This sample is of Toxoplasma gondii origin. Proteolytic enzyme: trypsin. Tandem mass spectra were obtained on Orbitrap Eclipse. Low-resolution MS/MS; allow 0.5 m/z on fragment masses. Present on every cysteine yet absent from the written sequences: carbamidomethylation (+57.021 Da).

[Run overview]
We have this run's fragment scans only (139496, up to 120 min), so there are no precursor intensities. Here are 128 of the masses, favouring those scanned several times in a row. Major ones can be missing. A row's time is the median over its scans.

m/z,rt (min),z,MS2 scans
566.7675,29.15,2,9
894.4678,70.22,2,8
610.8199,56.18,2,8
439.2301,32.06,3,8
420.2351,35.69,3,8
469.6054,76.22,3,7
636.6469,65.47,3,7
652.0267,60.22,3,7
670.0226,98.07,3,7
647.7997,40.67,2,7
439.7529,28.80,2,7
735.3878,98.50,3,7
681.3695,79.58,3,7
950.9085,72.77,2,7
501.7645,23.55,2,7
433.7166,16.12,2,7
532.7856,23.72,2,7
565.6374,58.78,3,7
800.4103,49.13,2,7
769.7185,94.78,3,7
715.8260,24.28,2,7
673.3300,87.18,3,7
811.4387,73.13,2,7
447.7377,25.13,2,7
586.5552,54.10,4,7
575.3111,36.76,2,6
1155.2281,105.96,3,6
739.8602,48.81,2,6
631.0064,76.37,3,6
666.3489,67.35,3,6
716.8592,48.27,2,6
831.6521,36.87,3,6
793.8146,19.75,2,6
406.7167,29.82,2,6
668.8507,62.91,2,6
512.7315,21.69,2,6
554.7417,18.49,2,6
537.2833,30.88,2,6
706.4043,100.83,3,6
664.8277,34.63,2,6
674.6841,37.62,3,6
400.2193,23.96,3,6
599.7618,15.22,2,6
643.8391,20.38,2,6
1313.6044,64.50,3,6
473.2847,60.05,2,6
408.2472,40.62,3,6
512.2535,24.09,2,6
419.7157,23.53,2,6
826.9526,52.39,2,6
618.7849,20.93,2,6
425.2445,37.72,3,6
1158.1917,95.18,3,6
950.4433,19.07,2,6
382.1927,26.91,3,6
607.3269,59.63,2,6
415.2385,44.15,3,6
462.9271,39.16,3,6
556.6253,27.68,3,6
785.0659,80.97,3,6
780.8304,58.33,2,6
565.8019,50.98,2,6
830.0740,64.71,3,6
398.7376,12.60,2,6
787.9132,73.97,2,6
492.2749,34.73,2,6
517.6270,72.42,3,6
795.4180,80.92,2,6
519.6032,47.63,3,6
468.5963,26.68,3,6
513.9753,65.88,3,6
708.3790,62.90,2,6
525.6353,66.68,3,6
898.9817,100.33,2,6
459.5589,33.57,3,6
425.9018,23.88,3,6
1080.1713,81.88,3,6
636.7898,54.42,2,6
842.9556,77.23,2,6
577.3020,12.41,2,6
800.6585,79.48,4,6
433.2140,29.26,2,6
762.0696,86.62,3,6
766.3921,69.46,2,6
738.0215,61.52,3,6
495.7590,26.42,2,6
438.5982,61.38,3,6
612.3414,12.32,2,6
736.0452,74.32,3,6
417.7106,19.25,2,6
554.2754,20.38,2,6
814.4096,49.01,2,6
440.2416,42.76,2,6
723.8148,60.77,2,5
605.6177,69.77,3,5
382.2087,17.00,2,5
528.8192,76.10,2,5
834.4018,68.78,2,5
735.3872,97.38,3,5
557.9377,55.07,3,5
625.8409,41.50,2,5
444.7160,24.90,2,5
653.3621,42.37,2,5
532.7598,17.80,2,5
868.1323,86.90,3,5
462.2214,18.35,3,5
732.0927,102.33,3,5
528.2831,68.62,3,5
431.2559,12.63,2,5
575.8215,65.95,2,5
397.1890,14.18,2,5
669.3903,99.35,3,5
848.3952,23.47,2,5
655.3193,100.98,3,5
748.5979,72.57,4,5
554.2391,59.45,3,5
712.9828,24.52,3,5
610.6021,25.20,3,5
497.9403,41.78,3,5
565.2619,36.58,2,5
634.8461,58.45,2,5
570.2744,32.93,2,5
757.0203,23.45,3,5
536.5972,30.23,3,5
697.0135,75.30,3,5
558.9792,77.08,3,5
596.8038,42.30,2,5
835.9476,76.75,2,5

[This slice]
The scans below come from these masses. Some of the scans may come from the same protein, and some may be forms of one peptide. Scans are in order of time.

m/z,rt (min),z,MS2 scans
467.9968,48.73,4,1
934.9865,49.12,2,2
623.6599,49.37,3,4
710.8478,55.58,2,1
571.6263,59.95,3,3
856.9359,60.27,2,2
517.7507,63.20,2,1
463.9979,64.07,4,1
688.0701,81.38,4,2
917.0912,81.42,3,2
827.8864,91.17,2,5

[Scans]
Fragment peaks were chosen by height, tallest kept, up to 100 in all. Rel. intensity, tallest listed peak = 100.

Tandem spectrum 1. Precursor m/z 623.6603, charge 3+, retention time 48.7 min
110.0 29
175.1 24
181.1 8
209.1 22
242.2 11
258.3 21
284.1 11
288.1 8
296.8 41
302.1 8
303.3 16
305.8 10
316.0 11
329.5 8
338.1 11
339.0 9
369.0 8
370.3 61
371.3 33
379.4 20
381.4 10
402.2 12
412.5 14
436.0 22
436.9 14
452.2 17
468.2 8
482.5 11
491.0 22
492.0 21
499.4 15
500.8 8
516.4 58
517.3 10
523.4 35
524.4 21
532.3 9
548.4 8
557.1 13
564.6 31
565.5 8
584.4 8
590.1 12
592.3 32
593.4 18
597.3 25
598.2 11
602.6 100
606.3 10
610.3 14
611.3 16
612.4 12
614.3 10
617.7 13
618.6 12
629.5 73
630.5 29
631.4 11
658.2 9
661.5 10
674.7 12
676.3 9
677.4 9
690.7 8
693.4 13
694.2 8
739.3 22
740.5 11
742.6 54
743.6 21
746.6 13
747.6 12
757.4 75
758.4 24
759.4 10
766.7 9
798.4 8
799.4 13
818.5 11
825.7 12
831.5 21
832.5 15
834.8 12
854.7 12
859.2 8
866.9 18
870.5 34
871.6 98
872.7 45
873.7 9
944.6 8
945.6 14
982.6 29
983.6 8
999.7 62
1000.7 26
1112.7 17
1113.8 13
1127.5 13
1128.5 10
Peptide call: HAENASM[Oxidation]LQELLNVKR
How sure: high
Source protein: Uncharacterized protein (TGRH88_077910, A0A7J6K5A7)
Matched peaks: 175.1 -> y1 | 303.3 -> y2 | 516.4 -> y4 | 629.5 -> y5 | 742.6 -> y6 | 871.6 -> y7 | 999.7 -> y8 | 1112.7 -> y9 | 557.1 -> y9++ | 766.7 -> y13++ | 209.1 -> b2 | 523.4 -> b5 | 610.3 -> b6 | 305.8 -> b6++ | 757.4 -> b7 | 379.4 -> b7++ | 870.5 -> b8 | 436.0 -> b8++ | 1127.5 -> b10 | 564.6 -> b10++ | 499.4 -> y4-NH3 | 592.3 -> b6-H2O | 739.3 -> b7-H2O | 617.7 -> prec-H2O+++ | 517.3 -> y4 isotope | 740.5 -> b7-H2O isotope | 743.6 -> y6 isotope | 758.4 -> b7 isotope | 872.7 -> y7 isotope | 1000.7 -> y8 isotope | 1113.8 -> y9 isotope | 1128.5 -> b10 isotope

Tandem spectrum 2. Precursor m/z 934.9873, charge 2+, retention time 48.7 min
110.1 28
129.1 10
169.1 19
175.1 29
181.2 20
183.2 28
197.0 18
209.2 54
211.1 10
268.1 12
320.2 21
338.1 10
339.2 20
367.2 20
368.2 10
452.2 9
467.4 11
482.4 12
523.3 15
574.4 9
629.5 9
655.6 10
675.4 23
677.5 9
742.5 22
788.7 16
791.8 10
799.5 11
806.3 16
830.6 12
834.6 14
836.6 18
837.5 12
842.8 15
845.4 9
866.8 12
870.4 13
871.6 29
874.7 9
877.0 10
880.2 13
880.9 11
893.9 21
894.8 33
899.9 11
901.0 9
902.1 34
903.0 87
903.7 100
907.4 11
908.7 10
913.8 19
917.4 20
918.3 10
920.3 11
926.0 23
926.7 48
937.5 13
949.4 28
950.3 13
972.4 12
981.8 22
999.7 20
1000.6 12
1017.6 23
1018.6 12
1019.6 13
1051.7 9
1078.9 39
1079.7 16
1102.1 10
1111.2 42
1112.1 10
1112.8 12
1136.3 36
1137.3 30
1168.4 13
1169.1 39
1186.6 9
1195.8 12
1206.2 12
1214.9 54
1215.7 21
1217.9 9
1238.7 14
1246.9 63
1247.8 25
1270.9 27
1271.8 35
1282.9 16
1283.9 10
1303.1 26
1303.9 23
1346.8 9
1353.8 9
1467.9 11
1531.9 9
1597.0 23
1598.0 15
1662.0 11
Same neutral mass as scan 1, in a different charge state and at about the same time. Recurring here: that scan's b5, b8, y1, y5, y6, y7, y8 and y9.
Peptide call: HAENASM[Oxidation]LQELLNVKR
How sure: high
Source protein: Uncharacterized protein (TGRH88_077910, A0A7J6K5A7)
Matched peaks: 175.1 -> y1 | 629.5 -> y5 | 742.5 -> y6 | 871.6 -> y7 | 999.7 -> y8 | 1112.8 -> y9 | 1346.8 -> y11 | 1531.9 -> y13 | 209.2 -> b2 | 338.1 -> b3 | 452.2 -> b4 | 523.3 -> b5 | 870.4 -> b8 | 1353.8 -> b12 | 320.2 -> b3-H2O | 181.2 -> a2 | 926.0 -> prec-H2O++ | 1000.6 -> y8 isotope

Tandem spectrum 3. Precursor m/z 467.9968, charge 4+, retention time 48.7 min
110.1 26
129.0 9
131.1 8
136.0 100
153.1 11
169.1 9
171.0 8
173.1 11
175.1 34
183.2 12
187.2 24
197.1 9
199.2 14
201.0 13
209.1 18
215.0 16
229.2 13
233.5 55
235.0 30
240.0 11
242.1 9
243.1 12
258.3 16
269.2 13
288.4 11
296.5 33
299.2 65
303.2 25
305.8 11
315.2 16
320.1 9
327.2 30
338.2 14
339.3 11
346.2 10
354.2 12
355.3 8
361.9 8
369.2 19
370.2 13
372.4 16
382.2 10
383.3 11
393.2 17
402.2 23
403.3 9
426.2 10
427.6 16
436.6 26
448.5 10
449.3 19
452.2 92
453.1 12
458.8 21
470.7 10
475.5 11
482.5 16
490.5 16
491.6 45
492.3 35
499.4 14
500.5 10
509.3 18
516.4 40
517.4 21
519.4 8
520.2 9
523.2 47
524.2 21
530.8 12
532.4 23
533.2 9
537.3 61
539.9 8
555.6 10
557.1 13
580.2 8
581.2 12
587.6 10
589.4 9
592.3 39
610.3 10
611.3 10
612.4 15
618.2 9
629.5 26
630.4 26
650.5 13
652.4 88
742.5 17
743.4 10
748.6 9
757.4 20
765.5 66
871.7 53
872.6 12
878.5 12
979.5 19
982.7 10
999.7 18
The same neutral mass as scan 1, at another charge and at about the same time. Recurring here: scan 1's b7, y1, y2, y4, y5, y6, y7 and y9++.
Peptide call: HAENASM[Oxidation]LQELLNVKR
How sure: high
Source protein: Uncharacterized protein (TGRH88_077910, A0A7J6K5A7)
Matched peaks: 175.1 -> y1 | 303.2 -> y2 | 516.4 -> y4 | 629.5 -> y5 | 742.5 -> y6 | 871.7 -> y7 | 557.1 -> y9++ | 209.1 -> b2 | 338.2 -> b3 | 452.2 -> b4 | 523.2 -> b5 | 610.3 -> b6 | 305.8 -> b6++ | 757.4 -> b7 | 320.1 -> b3-H2O | 592.3 -> b6-H2O | 110.1 -> H immonium | 453.1 -> b4 isotope | 524.2 -> b5 isotope | 743.4 -> y6 isotope | 872.6 -> y7 isotope

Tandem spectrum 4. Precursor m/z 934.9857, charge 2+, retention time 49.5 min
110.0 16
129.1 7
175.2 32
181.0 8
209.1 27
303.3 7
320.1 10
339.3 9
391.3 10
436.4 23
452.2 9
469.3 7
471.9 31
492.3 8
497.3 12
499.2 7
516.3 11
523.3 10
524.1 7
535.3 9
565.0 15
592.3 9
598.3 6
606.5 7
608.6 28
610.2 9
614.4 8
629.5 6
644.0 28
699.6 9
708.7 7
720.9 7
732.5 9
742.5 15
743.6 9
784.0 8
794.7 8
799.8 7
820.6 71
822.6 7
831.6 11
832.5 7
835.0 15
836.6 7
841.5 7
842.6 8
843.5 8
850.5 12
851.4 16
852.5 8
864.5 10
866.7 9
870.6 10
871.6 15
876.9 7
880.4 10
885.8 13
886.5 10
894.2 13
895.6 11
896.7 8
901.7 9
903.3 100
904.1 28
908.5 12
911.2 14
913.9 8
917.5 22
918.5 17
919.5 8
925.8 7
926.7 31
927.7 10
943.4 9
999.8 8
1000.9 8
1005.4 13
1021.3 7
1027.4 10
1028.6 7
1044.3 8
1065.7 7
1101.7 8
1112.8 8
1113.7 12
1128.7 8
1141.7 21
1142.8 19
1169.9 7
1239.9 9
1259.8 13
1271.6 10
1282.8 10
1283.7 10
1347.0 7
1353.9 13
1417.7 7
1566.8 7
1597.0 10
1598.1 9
The same neutral mass as scan 3, in a different charge state. Shared peaks include scan 3's b5, b6, y1, y2, y4, y5, y6 and y7.
Peptide call: HAENASM[Oxidation]LQELLNVKR
How sure: high
Source protein: Uncharacterized protein (TGRH88_077910, A0A7J6K5A7)
Matched peaks: 175.2 -> y1 | 303.3 -> y2 | 516.3 -> y4 | 629.5 -> y5 | 742.5 -> y6 | 871.6 -> y7 | 999.8 -> y8 | 1112.8 -> y9 | 1259.8 -> y10 | 1417.7 -> y12 | 866.7 -> y15++ | 209.1 -> b2 | 452.2 -> b4 | 523.3 -> b5 | 610.2 -> b6 | 1566.8 -> b14 | 784.0 -> b14++ | 320.1 -> b3-H2O | 592.3 -> b6-H2O | 743.6 -> y6 isotope

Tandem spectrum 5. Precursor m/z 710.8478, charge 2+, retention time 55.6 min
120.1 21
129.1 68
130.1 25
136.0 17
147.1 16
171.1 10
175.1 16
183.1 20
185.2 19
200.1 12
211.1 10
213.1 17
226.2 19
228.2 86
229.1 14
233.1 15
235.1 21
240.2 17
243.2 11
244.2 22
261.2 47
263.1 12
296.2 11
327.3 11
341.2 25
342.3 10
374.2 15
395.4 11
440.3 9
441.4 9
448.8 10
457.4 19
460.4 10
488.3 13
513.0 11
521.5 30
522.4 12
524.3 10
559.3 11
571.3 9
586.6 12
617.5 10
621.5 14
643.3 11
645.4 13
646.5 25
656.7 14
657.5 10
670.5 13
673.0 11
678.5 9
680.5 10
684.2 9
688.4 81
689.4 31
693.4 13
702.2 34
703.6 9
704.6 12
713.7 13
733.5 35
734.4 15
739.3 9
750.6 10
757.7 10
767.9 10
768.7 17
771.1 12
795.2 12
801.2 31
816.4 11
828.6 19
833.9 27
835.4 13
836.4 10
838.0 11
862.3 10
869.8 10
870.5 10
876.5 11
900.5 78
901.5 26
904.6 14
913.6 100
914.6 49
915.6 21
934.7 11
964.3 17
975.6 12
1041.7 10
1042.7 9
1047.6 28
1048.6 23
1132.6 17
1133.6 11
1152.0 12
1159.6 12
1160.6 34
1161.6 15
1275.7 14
Peptide call: ETRWDPDFLNK
How sure: fairly high
Source protein: Uncharacterized protein (TGRH88_077910, A0A7J6K5A7)
Matched peaks: 147.1 -> y1 | 261.2 -> y2 | 374.2 -> y3 | 521.5 -> y4 | 733.5 -> y6 | 646.5 -> y10++ | 688.4 -> b5 | 900.5 -> b7 | 1047.6 -> b8 | 1160.6 -> b9 | 129.1 -> y1-H2O | 243.2 -> y2-H2O | 244.2 -> y2-NH3 | 213.1 -> b2-H2O | 702.2 -> prec-H2O++ | 120.1 -> F immonium | 522.4 -> y4 isotope | 689.4 -> b5 isotope | 734.4 -> y6 isotope | 901.5 -> b7 isotope | 1048.6 -> b8 isotope | 1161.6 -> b9 isotope

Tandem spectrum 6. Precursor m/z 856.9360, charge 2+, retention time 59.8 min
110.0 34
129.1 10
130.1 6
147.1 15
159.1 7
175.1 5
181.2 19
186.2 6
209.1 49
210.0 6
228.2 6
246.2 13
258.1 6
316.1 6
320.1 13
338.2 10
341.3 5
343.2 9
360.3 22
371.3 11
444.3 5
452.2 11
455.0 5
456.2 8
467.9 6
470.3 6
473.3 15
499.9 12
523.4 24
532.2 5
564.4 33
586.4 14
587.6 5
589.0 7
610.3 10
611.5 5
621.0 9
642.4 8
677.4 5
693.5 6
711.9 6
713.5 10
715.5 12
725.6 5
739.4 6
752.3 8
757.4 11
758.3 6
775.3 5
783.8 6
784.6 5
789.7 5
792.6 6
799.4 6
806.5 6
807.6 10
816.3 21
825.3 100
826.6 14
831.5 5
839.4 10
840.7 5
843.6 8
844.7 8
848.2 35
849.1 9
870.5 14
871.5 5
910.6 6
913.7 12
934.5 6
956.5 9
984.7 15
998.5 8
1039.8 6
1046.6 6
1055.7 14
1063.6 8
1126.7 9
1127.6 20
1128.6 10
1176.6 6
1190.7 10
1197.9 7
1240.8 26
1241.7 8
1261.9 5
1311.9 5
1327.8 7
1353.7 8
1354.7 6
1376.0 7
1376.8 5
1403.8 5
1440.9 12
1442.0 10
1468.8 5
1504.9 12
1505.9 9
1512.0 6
Compared with scan 4, the neutral mass is about 156.10 Da lighter. The peaks in common include scan 4's b2, b4, b5 and b6. Shifted by that mass: scan 4's y2 to 147.1 (y1 here), y4 to 360.3 (y3 here), y5 to 473.3 (y4 here), y6 to 586.4 (y5 here), y7 to 715.5 (y6 here).
Peptide call: HAENASM[Oxidation]LQELLNVK
How sure: high
Source protein: Uncharacterized protein (TGRH88_077910, A0A7J6K5A7)
Matched peaks: 147.1 -> y1 | 246.2 -> y2 | 360.3 -> y3 | 473.3 -> y4 | 586.4 -> y5 | 715.5 -> y6 | 843.6 -> y7 | 956.5 -> y8 | 1190.7 -> y10 | 1261.9 -> y11 | 1376.0 -> y12 | 1504.9 -> y13 | 209.1 -> b2 | 338.2 -> b3 | 452.2 -> b4 | 523.4 -> b5 | 610.3 -> b6 | 757.4 -> b7 | 870.5 -> b8 | 998.5 -> b9 | 499.9 -> b9++ | 1127.6 -> b10 | 564.4 -> b10++ | 1240.8 -> b11 | 621.0 -> b11++ | 1353.7 -> b12 | 129.1 -> y1-H2O | 228.2 -> y2-H2O | 343.2 -> y3-NH3 | 826.6 -> y7-NH3 | 320.1 -> b3-H2O | 739.4 -> b7-H2O | 181.2 -> a2 | 848.2 -> prec-H2O++ | 587.6 -> y5 isotope | 758.3 -> b7 isotope | 871.5 -> b8 isotope | 1128.6 -> b10 isotope | 1241.7 -> b11 isotope | 1354.7 -> b12 isotope | 1376.8 -> y12 isotope | 1505.9 -> y13 isotope

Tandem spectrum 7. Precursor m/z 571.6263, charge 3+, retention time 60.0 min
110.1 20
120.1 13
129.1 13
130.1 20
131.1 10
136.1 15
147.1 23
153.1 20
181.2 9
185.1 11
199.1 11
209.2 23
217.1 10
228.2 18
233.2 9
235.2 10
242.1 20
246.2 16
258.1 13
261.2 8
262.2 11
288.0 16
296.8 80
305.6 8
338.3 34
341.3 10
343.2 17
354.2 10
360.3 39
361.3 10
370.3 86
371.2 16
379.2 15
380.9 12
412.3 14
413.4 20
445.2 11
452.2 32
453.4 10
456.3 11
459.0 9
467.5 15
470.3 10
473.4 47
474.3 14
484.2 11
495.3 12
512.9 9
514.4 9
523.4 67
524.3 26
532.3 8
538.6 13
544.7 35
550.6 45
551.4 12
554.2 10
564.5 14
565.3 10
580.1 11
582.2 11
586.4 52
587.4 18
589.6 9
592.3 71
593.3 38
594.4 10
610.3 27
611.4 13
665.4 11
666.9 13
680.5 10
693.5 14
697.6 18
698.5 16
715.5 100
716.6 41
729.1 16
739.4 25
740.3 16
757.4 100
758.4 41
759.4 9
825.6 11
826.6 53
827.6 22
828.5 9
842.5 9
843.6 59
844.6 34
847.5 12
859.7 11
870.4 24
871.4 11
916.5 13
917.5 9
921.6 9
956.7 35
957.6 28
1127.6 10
Same neutral mass as scan 6, at another charge and at about the same time. Shared peaks include scan 6's y1, y2, y3, y4, y5, y6, y7 and y8.
Peptide call: HAENASM[Oxidation]LQELLNVK
How sure: high
Source protein: Uncharacterized protein (TGRH88_077910, A0A7J6K5A7)
Matched peaks: 147.1 -> y1 | 246.2 -> y2 | 360.3 -> y3 | 473.4 -> y4 | 586.4 -> y5 | 715.5 -> y6 | 843.6 -> y7 | 956.7 -> y8 | 209.2 -> b2 | 338.3 -> b3 | 452.2 -> b4 | 523.4 -> b5 | 262.2 -> b5++ | 610.3 -> b6 | 757.4 -> b7 | 379.2 -> b7++ | 870.4 -> b8 | 1127.6 -> b10 | 564.5 -> b10++ | 130.1 -> y1-NH3 | 228.2 -> y2-H2O | 592.3 -> b6-H2O | 370.3 -> b7-H2O++ | 181.2 -> a2 | 495.3 -> a5 | 110.1 -> H immonium | 361.3 -> y3 isotope | 453.4 -> b4 isotope | 474.3 -> y4 isotope | 524.3 -> b5 isotope | 587.4 -> y5 isotope | 611.4 -> b6 isotope | 716.6 -> y6 isotope | 758.4 -> b7 isotope | 844.6 -> y7 isotope | 871.4 -> b8 isotope

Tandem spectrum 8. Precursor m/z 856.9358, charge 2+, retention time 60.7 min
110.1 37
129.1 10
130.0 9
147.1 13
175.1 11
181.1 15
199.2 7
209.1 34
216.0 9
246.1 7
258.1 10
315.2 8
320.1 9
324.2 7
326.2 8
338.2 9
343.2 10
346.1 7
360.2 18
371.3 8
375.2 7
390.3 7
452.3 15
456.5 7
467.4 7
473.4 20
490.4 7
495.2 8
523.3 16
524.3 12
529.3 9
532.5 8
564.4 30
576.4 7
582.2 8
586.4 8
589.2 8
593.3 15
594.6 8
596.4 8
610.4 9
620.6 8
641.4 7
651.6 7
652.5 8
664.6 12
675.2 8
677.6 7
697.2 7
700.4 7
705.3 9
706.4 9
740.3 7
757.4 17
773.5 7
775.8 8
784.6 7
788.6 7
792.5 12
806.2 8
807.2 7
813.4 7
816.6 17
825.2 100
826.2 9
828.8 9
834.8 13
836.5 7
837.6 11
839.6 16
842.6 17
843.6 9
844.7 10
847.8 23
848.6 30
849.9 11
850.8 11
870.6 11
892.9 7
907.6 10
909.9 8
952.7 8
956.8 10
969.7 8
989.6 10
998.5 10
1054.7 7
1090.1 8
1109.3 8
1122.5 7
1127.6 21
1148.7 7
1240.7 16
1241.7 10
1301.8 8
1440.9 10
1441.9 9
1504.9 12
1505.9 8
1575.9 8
The same neutral mass as scan 7, in a different charge state. Shared peaks include that scan's b7, b8, b10, b10++, y1, y3, y4 and y5.
Peptide call: HAENASM[Oxidation]LQELLNVK
How sure: high
Source protein: Uncharacterized protein (TGRH88_077910, A0A7J6K5A7)
Matched peaks: 147.1 -> y1 | 360.2 -> y3 | 473.4 -> y4 | 586.4 -> y5 | 1504.9 -> y13 | 1575.9 -> y14 | 788.6 -> y14++ | 209.1 -> b2 | 338.2 -> b3 | 452.3 -> b4 | 523.3 -> b5 | 610.4 -> b6 | 757.4 -> b7 | 870.6 -> b8 | 998.5 -> b9 | 1127.6 -> b10 | 564.4 -> b10++ | 1240.7 -> b11 | 129.1 -> y1-H2O | 343.2 -> y3-NH3 | 320.1 -> b3-H2O | 593.3 -> b6-NH3 | 740.3 -> b7-NH3 | 181.1 -> a2 | 495.2 -> a5 | 1241.7 -> b11 isotope | 1505.9 -> y13 isotope

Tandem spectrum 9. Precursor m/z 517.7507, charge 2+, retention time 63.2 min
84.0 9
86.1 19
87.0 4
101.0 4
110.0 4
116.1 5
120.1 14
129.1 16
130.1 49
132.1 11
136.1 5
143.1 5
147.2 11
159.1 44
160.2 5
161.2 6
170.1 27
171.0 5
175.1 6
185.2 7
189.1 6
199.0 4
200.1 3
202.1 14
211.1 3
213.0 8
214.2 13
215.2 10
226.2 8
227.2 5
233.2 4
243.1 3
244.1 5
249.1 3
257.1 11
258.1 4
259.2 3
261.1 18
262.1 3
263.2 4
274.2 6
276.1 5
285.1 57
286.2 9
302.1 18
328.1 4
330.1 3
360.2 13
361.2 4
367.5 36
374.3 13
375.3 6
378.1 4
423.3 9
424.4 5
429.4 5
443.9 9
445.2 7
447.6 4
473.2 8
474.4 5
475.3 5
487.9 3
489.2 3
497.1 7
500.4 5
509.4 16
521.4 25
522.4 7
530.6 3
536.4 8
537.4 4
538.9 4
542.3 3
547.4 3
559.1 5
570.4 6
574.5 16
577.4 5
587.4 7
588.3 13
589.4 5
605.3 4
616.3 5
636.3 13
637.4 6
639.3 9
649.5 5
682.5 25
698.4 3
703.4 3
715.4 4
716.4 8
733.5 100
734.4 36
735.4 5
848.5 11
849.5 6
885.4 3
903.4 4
Compared with scan 5, the neutral mass is about 386.19 Da lighter. Shared peaks include scan 5's y1, y2, y3, y4 and y6. Moved by the same mass: scan 5's b5 to 302.1 (b2 here).
Peptide call: WDPDFLNK
How sure: high
Source protein: Uncharacterized protein (TGRH88_077910, A0A7J6K5A7)
Matched peaks: 147.2 -> y1 | 261.1 -> y2 | 374.3 -> y3 | 521.4 -> y4 | 636.3 -> y5 | 733.5 -> y6 | 367.5 -> y6++ | 848.5 -> y7 | 302.1 -> b2 | 129.1 -> y1-H2O | 130.1 -> y1-NH3 | 244.1 -> y2-NH3 | 715.4 -> y6-H2O | 716.4 -> y6-NH3 | 274.2 -> a2 | 86.1 -> L/I immonium | 120.1 -> F immonium | 522.4 -> y4 isotope | 637.4 -> y5 isotope | 734.4 -> y6 isotope | 849.5 -> y7 isotope

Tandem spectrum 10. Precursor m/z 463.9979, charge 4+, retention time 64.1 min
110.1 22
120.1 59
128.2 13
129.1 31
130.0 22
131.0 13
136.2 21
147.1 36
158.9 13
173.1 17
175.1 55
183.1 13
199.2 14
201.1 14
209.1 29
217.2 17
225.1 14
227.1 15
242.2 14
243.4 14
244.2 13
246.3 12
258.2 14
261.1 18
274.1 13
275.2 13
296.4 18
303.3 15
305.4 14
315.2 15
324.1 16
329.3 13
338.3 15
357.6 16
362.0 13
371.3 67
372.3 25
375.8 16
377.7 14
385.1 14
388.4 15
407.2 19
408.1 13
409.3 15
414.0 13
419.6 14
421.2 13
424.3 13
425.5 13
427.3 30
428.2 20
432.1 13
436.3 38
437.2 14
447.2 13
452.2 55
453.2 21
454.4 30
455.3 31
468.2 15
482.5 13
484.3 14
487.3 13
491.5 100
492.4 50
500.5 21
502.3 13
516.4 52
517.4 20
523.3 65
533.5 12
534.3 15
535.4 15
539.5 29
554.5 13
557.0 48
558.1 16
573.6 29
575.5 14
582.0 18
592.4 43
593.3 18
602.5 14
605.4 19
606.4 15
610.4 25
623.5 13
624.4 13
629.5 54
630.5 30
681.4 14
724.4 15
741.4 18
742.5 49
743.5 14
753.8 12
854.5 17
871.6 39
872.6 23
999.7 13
Against scan 4, the neutral mass is about 15.99 Da lighter. The peaks in common include scan 4's b6, y1, y2, y4, y5, y6, y7 and y8.
Peptide call: HAENASMLQELLNVKR
How sure: high
Source protein: Uncharacterized protein (TGRH88_077910, A0A7J6K5A7)
Matched peaks: 175.1 -> y1 | 303.3 -> y2 | 516.4 -> y4 | 629.5 -> y5 | 742.5 -> y6 | 871.6 -> y7 | 436.3 -> y7++ | 999.7 -> y8 | 500.5 -> y8++ | 557.0 -> y9++ | 209.1 -> b2 | 452.2 -> b4 | 523.3 -> b5 | 610.4 -> b6 | 741.4 -> b7 | 371.3 -> b7++ | 724.4 -> b7-NH3 | 491.5 -> y8-H2O++ or b9++ | 110.1 -> H immonium | 453.2 -> b4 isotope | 517.4 -> y4 isotope | 743.5 -> y6 isotope | 872.6 -> y7 isotope

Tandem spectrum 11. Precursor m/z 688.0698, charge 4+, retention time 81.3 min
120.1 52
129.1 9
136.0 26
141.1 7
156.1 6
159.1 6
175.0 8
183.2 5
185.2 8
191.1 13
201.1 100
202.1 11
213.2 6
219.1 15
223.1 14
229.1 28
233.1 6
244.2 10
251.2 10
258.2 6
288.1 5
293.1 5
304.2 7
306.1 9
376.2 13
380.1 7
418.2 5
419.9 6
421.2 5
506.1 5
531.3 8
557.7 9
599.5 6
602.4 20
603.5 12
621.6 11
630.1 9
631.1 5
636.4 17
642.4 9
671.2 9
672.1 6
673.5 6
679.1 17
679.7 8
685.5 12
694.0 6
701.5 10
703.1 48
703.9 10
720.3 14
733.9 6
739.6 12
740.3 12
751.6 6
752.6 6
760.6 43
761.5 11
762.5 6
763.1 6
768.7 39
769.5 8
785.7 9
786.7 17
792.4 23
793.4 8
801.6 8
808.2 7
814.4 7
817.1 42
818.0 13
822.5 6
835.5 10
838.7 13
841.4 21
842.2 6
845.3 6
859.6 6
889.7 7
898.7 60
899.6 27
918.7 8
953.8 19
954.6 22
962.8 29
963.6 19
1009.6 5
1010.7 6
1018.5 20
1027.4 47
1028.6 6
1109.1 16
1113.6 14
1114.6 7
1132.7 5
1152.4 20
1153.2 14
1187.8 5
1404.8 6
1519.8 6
Peptide call: DIFASYEQYIDYKCDHVALNER
How sure: high
Source protein: Uncharacterized protein (TGRH88_077910, A0A7J6K5A7)
Matched peaks: 304.2 -> y2 | 418.2 -> y3 | 531.3 -> y4 | 602.4 -> y5 | 701.5 -> y6 | 838.7 -> y7 | 419.9 -> y7++ | 1113.6 -> y9 | 557.7 -> y9++ | 621.6 -> y10++ | 1404.8 -> y11 | 703.1 -> y11++ | 1519.8 -> y12 | 760.6 -> y12++ | 817.1 -> y13++ | 898.7 -> y14++ | 962.8 -> y15++ | 642.4 -> y15+++ | 1027.4 -> y16++ | 685.5 -> y16+++ | 739.6 -> y17+++ | 1152.4 -> y18++ | 768.7 -> y18+++ | 1187.8 -> y19++ | 792.4 -> y19+++ | 841.4 -> y20+++ | 229.1 -> b2 | 376.2 -> b3 | 954.6 -> b8 | 673.5 -> b11++ | 694.0 -> y11-H2O++ | 201.1 -> a2 | 953.8 -> y8 or y15-H2O++ | 120.1 -> F immonium | 136.0 -> Y immonium | 1114.6 -> y9 isotope

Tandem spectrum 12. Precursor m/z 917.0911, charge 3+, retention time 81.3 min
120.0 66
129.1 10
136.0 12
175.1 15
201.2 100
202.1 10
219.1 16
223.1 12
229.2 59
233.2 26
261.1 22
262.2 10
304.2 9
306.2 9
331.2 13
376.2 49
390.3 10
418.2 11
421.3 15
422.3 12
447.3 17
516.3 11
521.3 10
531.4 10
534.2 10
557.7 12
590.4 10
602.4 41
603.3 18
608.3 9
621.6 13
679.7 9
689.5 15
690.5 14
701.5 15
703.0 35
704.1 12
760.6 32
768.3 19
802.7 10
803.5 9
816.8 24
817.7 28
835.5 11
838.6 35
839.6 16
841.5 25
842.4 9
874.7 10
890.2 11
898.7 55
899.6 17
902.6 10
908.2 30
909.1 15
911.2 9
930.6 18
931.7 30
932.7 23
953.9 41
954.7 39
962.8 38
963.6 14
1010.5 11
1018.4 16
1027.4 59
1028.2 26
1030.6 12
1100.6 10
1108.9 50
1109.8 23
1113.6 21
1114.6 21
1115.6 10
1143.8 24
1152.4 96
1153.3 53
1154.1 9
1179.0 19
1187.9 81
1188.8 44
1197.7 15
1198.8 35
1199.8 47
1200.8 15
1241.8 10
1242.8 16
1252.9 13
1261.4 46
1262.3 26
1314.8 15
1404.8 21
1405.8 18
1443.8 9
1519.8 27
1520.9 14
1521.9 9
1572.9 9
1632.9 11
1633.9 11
Same neutral mass as scan 11, in a different charge state and at about the same time. The peaks in common include that scan's y11++, y12, y12++, y14++, y15++, y16++, y18++ and y19++.
Peptide call: DIFASYEQYIDYKCDHVALNER
How sure: high
Source protein: Uncharacterized protein (TGRH88_077910, A0A7J6K5A7)
Matched peaks: 175.1 -> y1 | 304.2 -> y2 | 418.2 -> y3 | 531.4 -> y4 | 602.4 -> y5 | 701.5 -> y6 | 838.6 -> y7 | 1113.6 -> y9 | 1241.8 -> y10 | 621.6 -> y10++ | 1404.8 -> y11 | 703.0 -> y11++ | 1519.8 -> y12 | 760.6 -> y12++ | 1632.9 -> y13 | 898.7 -> y14++ | 962.8 -> y15++ | 1027.4 -> y16++ | 1108.9 -> y17++ | 1152.4 -> y18++ | 1187.9 -> y19++ | 1261.4 -> y20++ | 229.2 -> b2 | 376.2 -> b3 | 447.3 -> b4 | 534.2 -> b5 | 516.3 -> b5-H2O | 201.2 -> a2 | 953.9 -> y8 or y15-H2O++ | 911.2 -> prec-H2O+++ | 120.0 -> F immonium | 136.0 -> Y immonium | 603.3 -> y5 isotope | 839.6 -> y7 isotope | 1405.8 -> y11 isotope | 1520.9 -> y12 isotope | 1633.9 -> y13 isotope

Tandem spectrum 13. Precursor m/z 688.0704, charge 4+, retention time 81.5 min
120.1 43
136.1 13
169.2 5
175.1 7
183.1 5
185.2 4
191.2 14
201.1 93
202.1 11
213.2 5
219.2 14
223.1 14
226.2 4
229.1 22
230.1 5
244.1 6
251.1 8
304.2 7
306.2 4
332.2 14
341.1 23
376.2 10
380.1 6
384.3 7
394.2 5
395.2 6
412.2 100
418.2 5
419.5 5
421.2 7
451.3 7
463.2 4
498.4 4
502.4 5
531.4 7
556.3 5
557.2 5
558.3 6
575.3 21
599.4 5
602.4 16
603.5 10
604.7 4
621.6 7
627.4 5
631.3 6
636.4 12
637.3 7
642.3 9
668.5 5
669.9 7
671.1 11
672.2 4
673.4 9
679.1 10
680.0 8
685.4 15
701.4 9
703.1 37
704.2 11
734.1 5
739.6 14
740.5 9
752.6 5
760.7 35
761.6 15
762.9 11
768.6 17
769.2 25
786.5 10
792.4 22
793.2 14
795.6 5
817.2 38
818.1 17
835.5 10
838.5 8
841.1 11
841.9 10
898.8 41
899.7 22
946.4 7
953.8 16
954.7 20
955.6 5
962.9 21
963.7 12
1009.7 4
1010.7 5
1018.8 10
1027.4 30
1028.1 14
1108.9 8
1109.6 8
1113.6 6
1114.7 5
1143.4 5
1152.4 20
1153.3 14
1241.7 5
The same neutral mass as scan 12, in a different charge state and at about the same time. Shared peaks include that scan's y10++, y11++, y12++, y14++, y15++, y16++, y17++ and y18++.
Peptide call: DIFASYEQYIDYKCDHVALNER
How sure: high
Source protein: Uncharacterized protein (TGRH88_077910, A0A7J6K5A7)
Matched peaks: 175.1 -> y1 | 304.2 -> y2 | 418.2 -> y3 | 531.4 -> y4 | 602.4 -> y5 | 701.4 -> y6 | 838.5 -> y7 | 1113.6 -> y9 | 1241.7 -> y10 | 621.6 -> y10++ | 703.1 -> y11++ | 760.7 -> y12++ | 817.2 -> y13++ | 898.8 -> y14++ | 962.9 -> y15++ | 642.3 -> y15+++ | 1027.4 -> y16++ | 685.4 -> y16+++ | 1108.9 -> y17++ | 739.6 -> y17+++ | 1152.4 -> y18++ | 792.4 -> y19+++ | 229.1 -> b2 | 376.2 -> b3 | 954.7 -> b8 | 673.4 -> b11++ | 201.1 -> a2 | 953.8 -> y8 or y15-H2O++ | 120.1 -> F immonium | 136.1 -> Y immonium | 955.6 -> b8 isotope | 1114.7 -> y9 isotope

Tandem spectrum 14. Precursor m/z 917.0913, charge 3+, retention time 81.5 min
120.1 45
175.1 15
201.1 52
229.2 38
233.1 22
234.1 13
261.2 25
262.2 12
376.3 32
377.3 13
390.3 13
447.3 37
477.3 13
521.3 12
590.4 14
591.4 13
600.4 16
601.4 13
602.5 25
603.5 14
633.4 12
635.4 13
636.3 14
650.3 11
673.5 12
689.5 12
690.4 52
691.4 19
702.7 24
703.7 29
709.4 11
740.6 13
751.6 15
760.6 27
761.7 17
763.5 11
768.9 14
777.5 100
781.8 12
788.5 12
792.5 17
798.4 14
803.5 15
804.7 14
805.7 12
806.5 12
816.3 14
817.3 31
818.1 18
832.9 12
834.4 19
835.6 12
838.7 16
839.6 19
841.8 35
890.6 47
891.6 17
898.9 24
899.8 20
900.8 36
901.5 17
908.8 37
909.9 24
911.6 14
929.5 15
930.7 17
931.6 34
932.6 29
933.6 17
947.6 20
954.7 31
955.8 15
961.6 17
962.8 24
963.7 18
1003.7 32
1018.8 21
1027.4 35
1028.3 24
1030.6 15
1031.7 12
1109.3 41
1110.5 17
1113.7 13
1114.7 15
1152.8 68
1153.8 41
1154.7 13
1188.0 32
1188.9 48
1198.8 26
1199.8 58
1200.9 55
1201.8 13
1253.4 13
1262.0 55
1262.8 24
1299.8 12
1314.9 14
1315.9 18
The same neutral mass as scan 13, at another charge and at about the same time. Recurring here: scan 13's y1, y5, y7, y9, y12++, y13++, y15++ and y16++.
Peptide call: DIFASYEQYIDYKCDHVALNER
How sure: high
Source protein: Uncharacterized protein (TGRH88_077910, A0A7J6K5A7)
Matched peaks: 175.1 -> y1 | 602.5 -> y5 | 838.7 -> y7 | 1113.7 -> y9 | 760.6 -> y12++ | 817.3 -> y13++ | 962.8 -> y15++ | 1027.4 -> y16++ | 1188.0 -> y19++ | 229.2 -> b2 | 376.3 -> b3 | 447.3 -> b4 | 954.7 -> b8 | 673.5 -> b11++ | 201.1 -> a2 | 898.9 -> b14++ or y14++ | 120.1 -> F immonium | 955.8 -> b8 isotope

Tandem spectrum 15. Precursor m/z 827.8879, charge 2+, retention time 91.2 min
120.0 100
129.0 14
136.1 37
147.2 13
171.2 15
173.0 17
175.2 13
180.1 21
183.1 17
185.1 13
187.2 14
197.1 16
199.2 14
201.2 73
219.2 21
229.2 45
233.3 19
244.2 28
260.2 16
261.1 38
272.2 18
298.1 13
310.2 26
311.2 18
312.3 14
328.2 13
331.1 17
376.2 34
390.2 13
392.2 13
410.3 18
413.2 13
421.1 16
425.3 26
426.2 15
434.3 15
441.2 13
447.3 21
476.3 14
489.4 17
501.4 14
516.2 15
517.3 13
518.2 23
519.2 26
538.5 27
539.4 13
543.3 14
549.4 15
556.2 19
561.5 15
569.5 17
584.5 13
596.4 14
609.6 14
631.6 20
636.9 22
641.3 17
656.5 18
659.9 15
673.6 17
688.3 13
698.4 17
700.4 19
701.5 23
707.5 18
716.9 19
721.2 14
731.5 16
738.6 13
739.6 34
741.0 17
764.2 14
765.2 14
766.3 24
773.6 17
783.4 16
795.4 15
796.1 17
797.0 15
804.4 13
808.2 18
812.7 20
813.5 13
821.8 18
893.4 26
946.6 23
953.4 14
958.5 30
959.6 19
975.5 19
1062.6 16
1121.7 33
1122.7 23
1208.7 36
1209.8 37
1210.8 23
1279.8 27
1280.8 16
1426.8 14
Relative to scan 11, this peptide measures about 1094.49 Da lighter. The peaks in common include scan 11's b2 and b3. Shifted by that mass: scan 11's y11 to 310.2 (y2 here), y12 to 425.3 (y3 here).
Peptide call: DIFASYEQYIDYK
How sure: high
Source protein: Uncharacterized protein (TGRH88_077910, A0A7J6K5A7)
Matched peaks: 147.2 -> y1 | 310.2 -> y2 | 425.3 -> y3 | 538.5 -> y4 | 701.5 -> y5 | 958.5 -> y7 | 1121.7 -> y8 | 561.5 -> y8++ | 1208.7 -> y9 | 1279.8 -> y10 | 1426.8 -> y11 | 229.2 -> b2 | 376.2 -> b3 | 447.3 -> b4 | 516.2 -> b5-H2O | 201.2 -> a2 | 120.0 -> F immonium | 136.1 -> Y immonium | 539.4 -> y4 isotope | 959.6 -> y7 isotope | 1122.7 -> y8 isotope | 1280.8 -> y10 isotope

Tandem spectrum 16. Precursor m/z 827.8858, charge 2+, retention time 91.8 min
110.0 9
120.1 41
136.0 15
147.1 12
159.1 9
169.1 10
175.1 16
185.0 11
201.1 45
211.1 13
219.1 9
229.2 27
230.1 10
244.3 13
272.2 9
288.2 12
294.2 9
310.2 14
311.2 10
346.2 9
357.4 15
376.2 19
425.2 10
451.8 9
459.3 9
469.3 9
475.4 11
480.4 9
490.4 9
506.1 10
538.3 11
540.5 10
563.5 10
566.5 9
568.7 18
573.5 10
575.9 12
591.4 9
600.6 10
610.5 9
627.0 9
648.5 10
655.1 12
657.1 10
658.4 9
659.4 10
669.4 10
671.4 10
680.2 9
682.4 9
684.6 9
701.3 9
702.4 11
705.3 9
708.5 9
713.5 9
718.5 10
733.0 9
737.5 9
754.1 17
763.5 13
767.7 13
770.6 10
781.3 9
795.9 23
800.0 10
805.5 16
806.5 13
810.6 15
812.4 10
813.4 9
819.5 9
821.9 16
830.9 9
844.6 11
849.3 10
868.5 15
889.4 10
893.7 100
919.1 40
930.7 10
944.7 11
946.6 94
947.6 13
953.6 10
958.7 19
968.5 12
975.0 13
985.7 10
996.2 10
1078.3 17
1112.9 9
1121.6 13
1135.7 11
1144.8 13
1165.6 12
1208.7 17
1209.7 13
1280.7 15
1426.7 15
Same precursor as scan 15. Shared peaks include scan 15's y1, y2, y3, y4, y5, y8, y9 and y11.
Peptide call: DIFASYEQYIDYK
How sure: high
Source protein: Uncharacterized protein (TGRH88_077910, A0A7J6K5A7)
Matched peaks: 147.1 -> y1 | 310.2 -> y2 | 425.2 -> y3 | 538.3 -> y4 | 701.3 -> y5 | 1121.6 -> y8 | 1208.7 -> y9 | 1426.7 -> y11 | 770.6 -> y12++ | 229.2 -> b2 | 376.2 -> b3 | 812.4 -> y6-NH3 | 211.1 -> b2-H2O | 201.1 -> a2 | 120.1 -> F immonium | 136.0 -> Y immonium | 1209.7 -> y9 isotope

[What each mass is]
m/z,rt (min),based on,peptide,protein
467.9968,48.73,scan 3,HAENASM[Oxidation]LQELLNVKR,Uncharacterized protein (A0A7J6K5A7)
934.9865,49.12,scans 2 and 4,HAENASM[Oxidation]LQELLNVKR,Uncharacterized protein (A0A7J6K5A7)
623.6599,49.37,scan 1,HAENASM[Oxidation]LQELLNVKR,Uncharacterized protein (A0A7J6K5A7)
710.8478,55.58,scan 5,ETRWDPDFLNK,Uncharacterized protein (A0A7J6K5A7)
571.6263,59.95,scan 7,HAENASM[Oxidation]LQELLNVK,Uncharacterized protein (A0A7J6K5A7)
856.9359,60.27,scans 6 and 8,HAENASM[Oxidation]LQELLNVK,Uncharacterized protein (A0A7J6K5A7)
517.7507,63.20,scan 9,WDPDFLNK,Uncharacterized protein (A0A7J6K5A7)
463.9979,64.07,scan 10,HAENASMLQELLNVKR,Uncharacterized protein (A0A7J6K5A7)
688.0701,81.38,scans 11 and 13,DIFASYEQYIDYKCDHVALNER,Uncharacterized protein (A0A7J6K5A7)
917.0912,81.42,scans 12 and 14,DIFASYEQYIDYKCDHVALNER,Uncharacterized protein (A0A7J6K5A7)
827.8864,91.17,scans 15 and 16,DIFASYEQYIDYK,Uncharacterized protein (A0A7J6K5A7)

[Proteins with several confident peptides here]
- Scans 1, 2, 3, 4, 5, 6, 7, 8, 9, 10, 11, 12, 13, 14, 15 and 16: 6 peptides of Uncharacterized protein (TGRH88_077910, A0A7J6K5A7). These scans cover residues 59-91 and 101-116 of its 674 residues.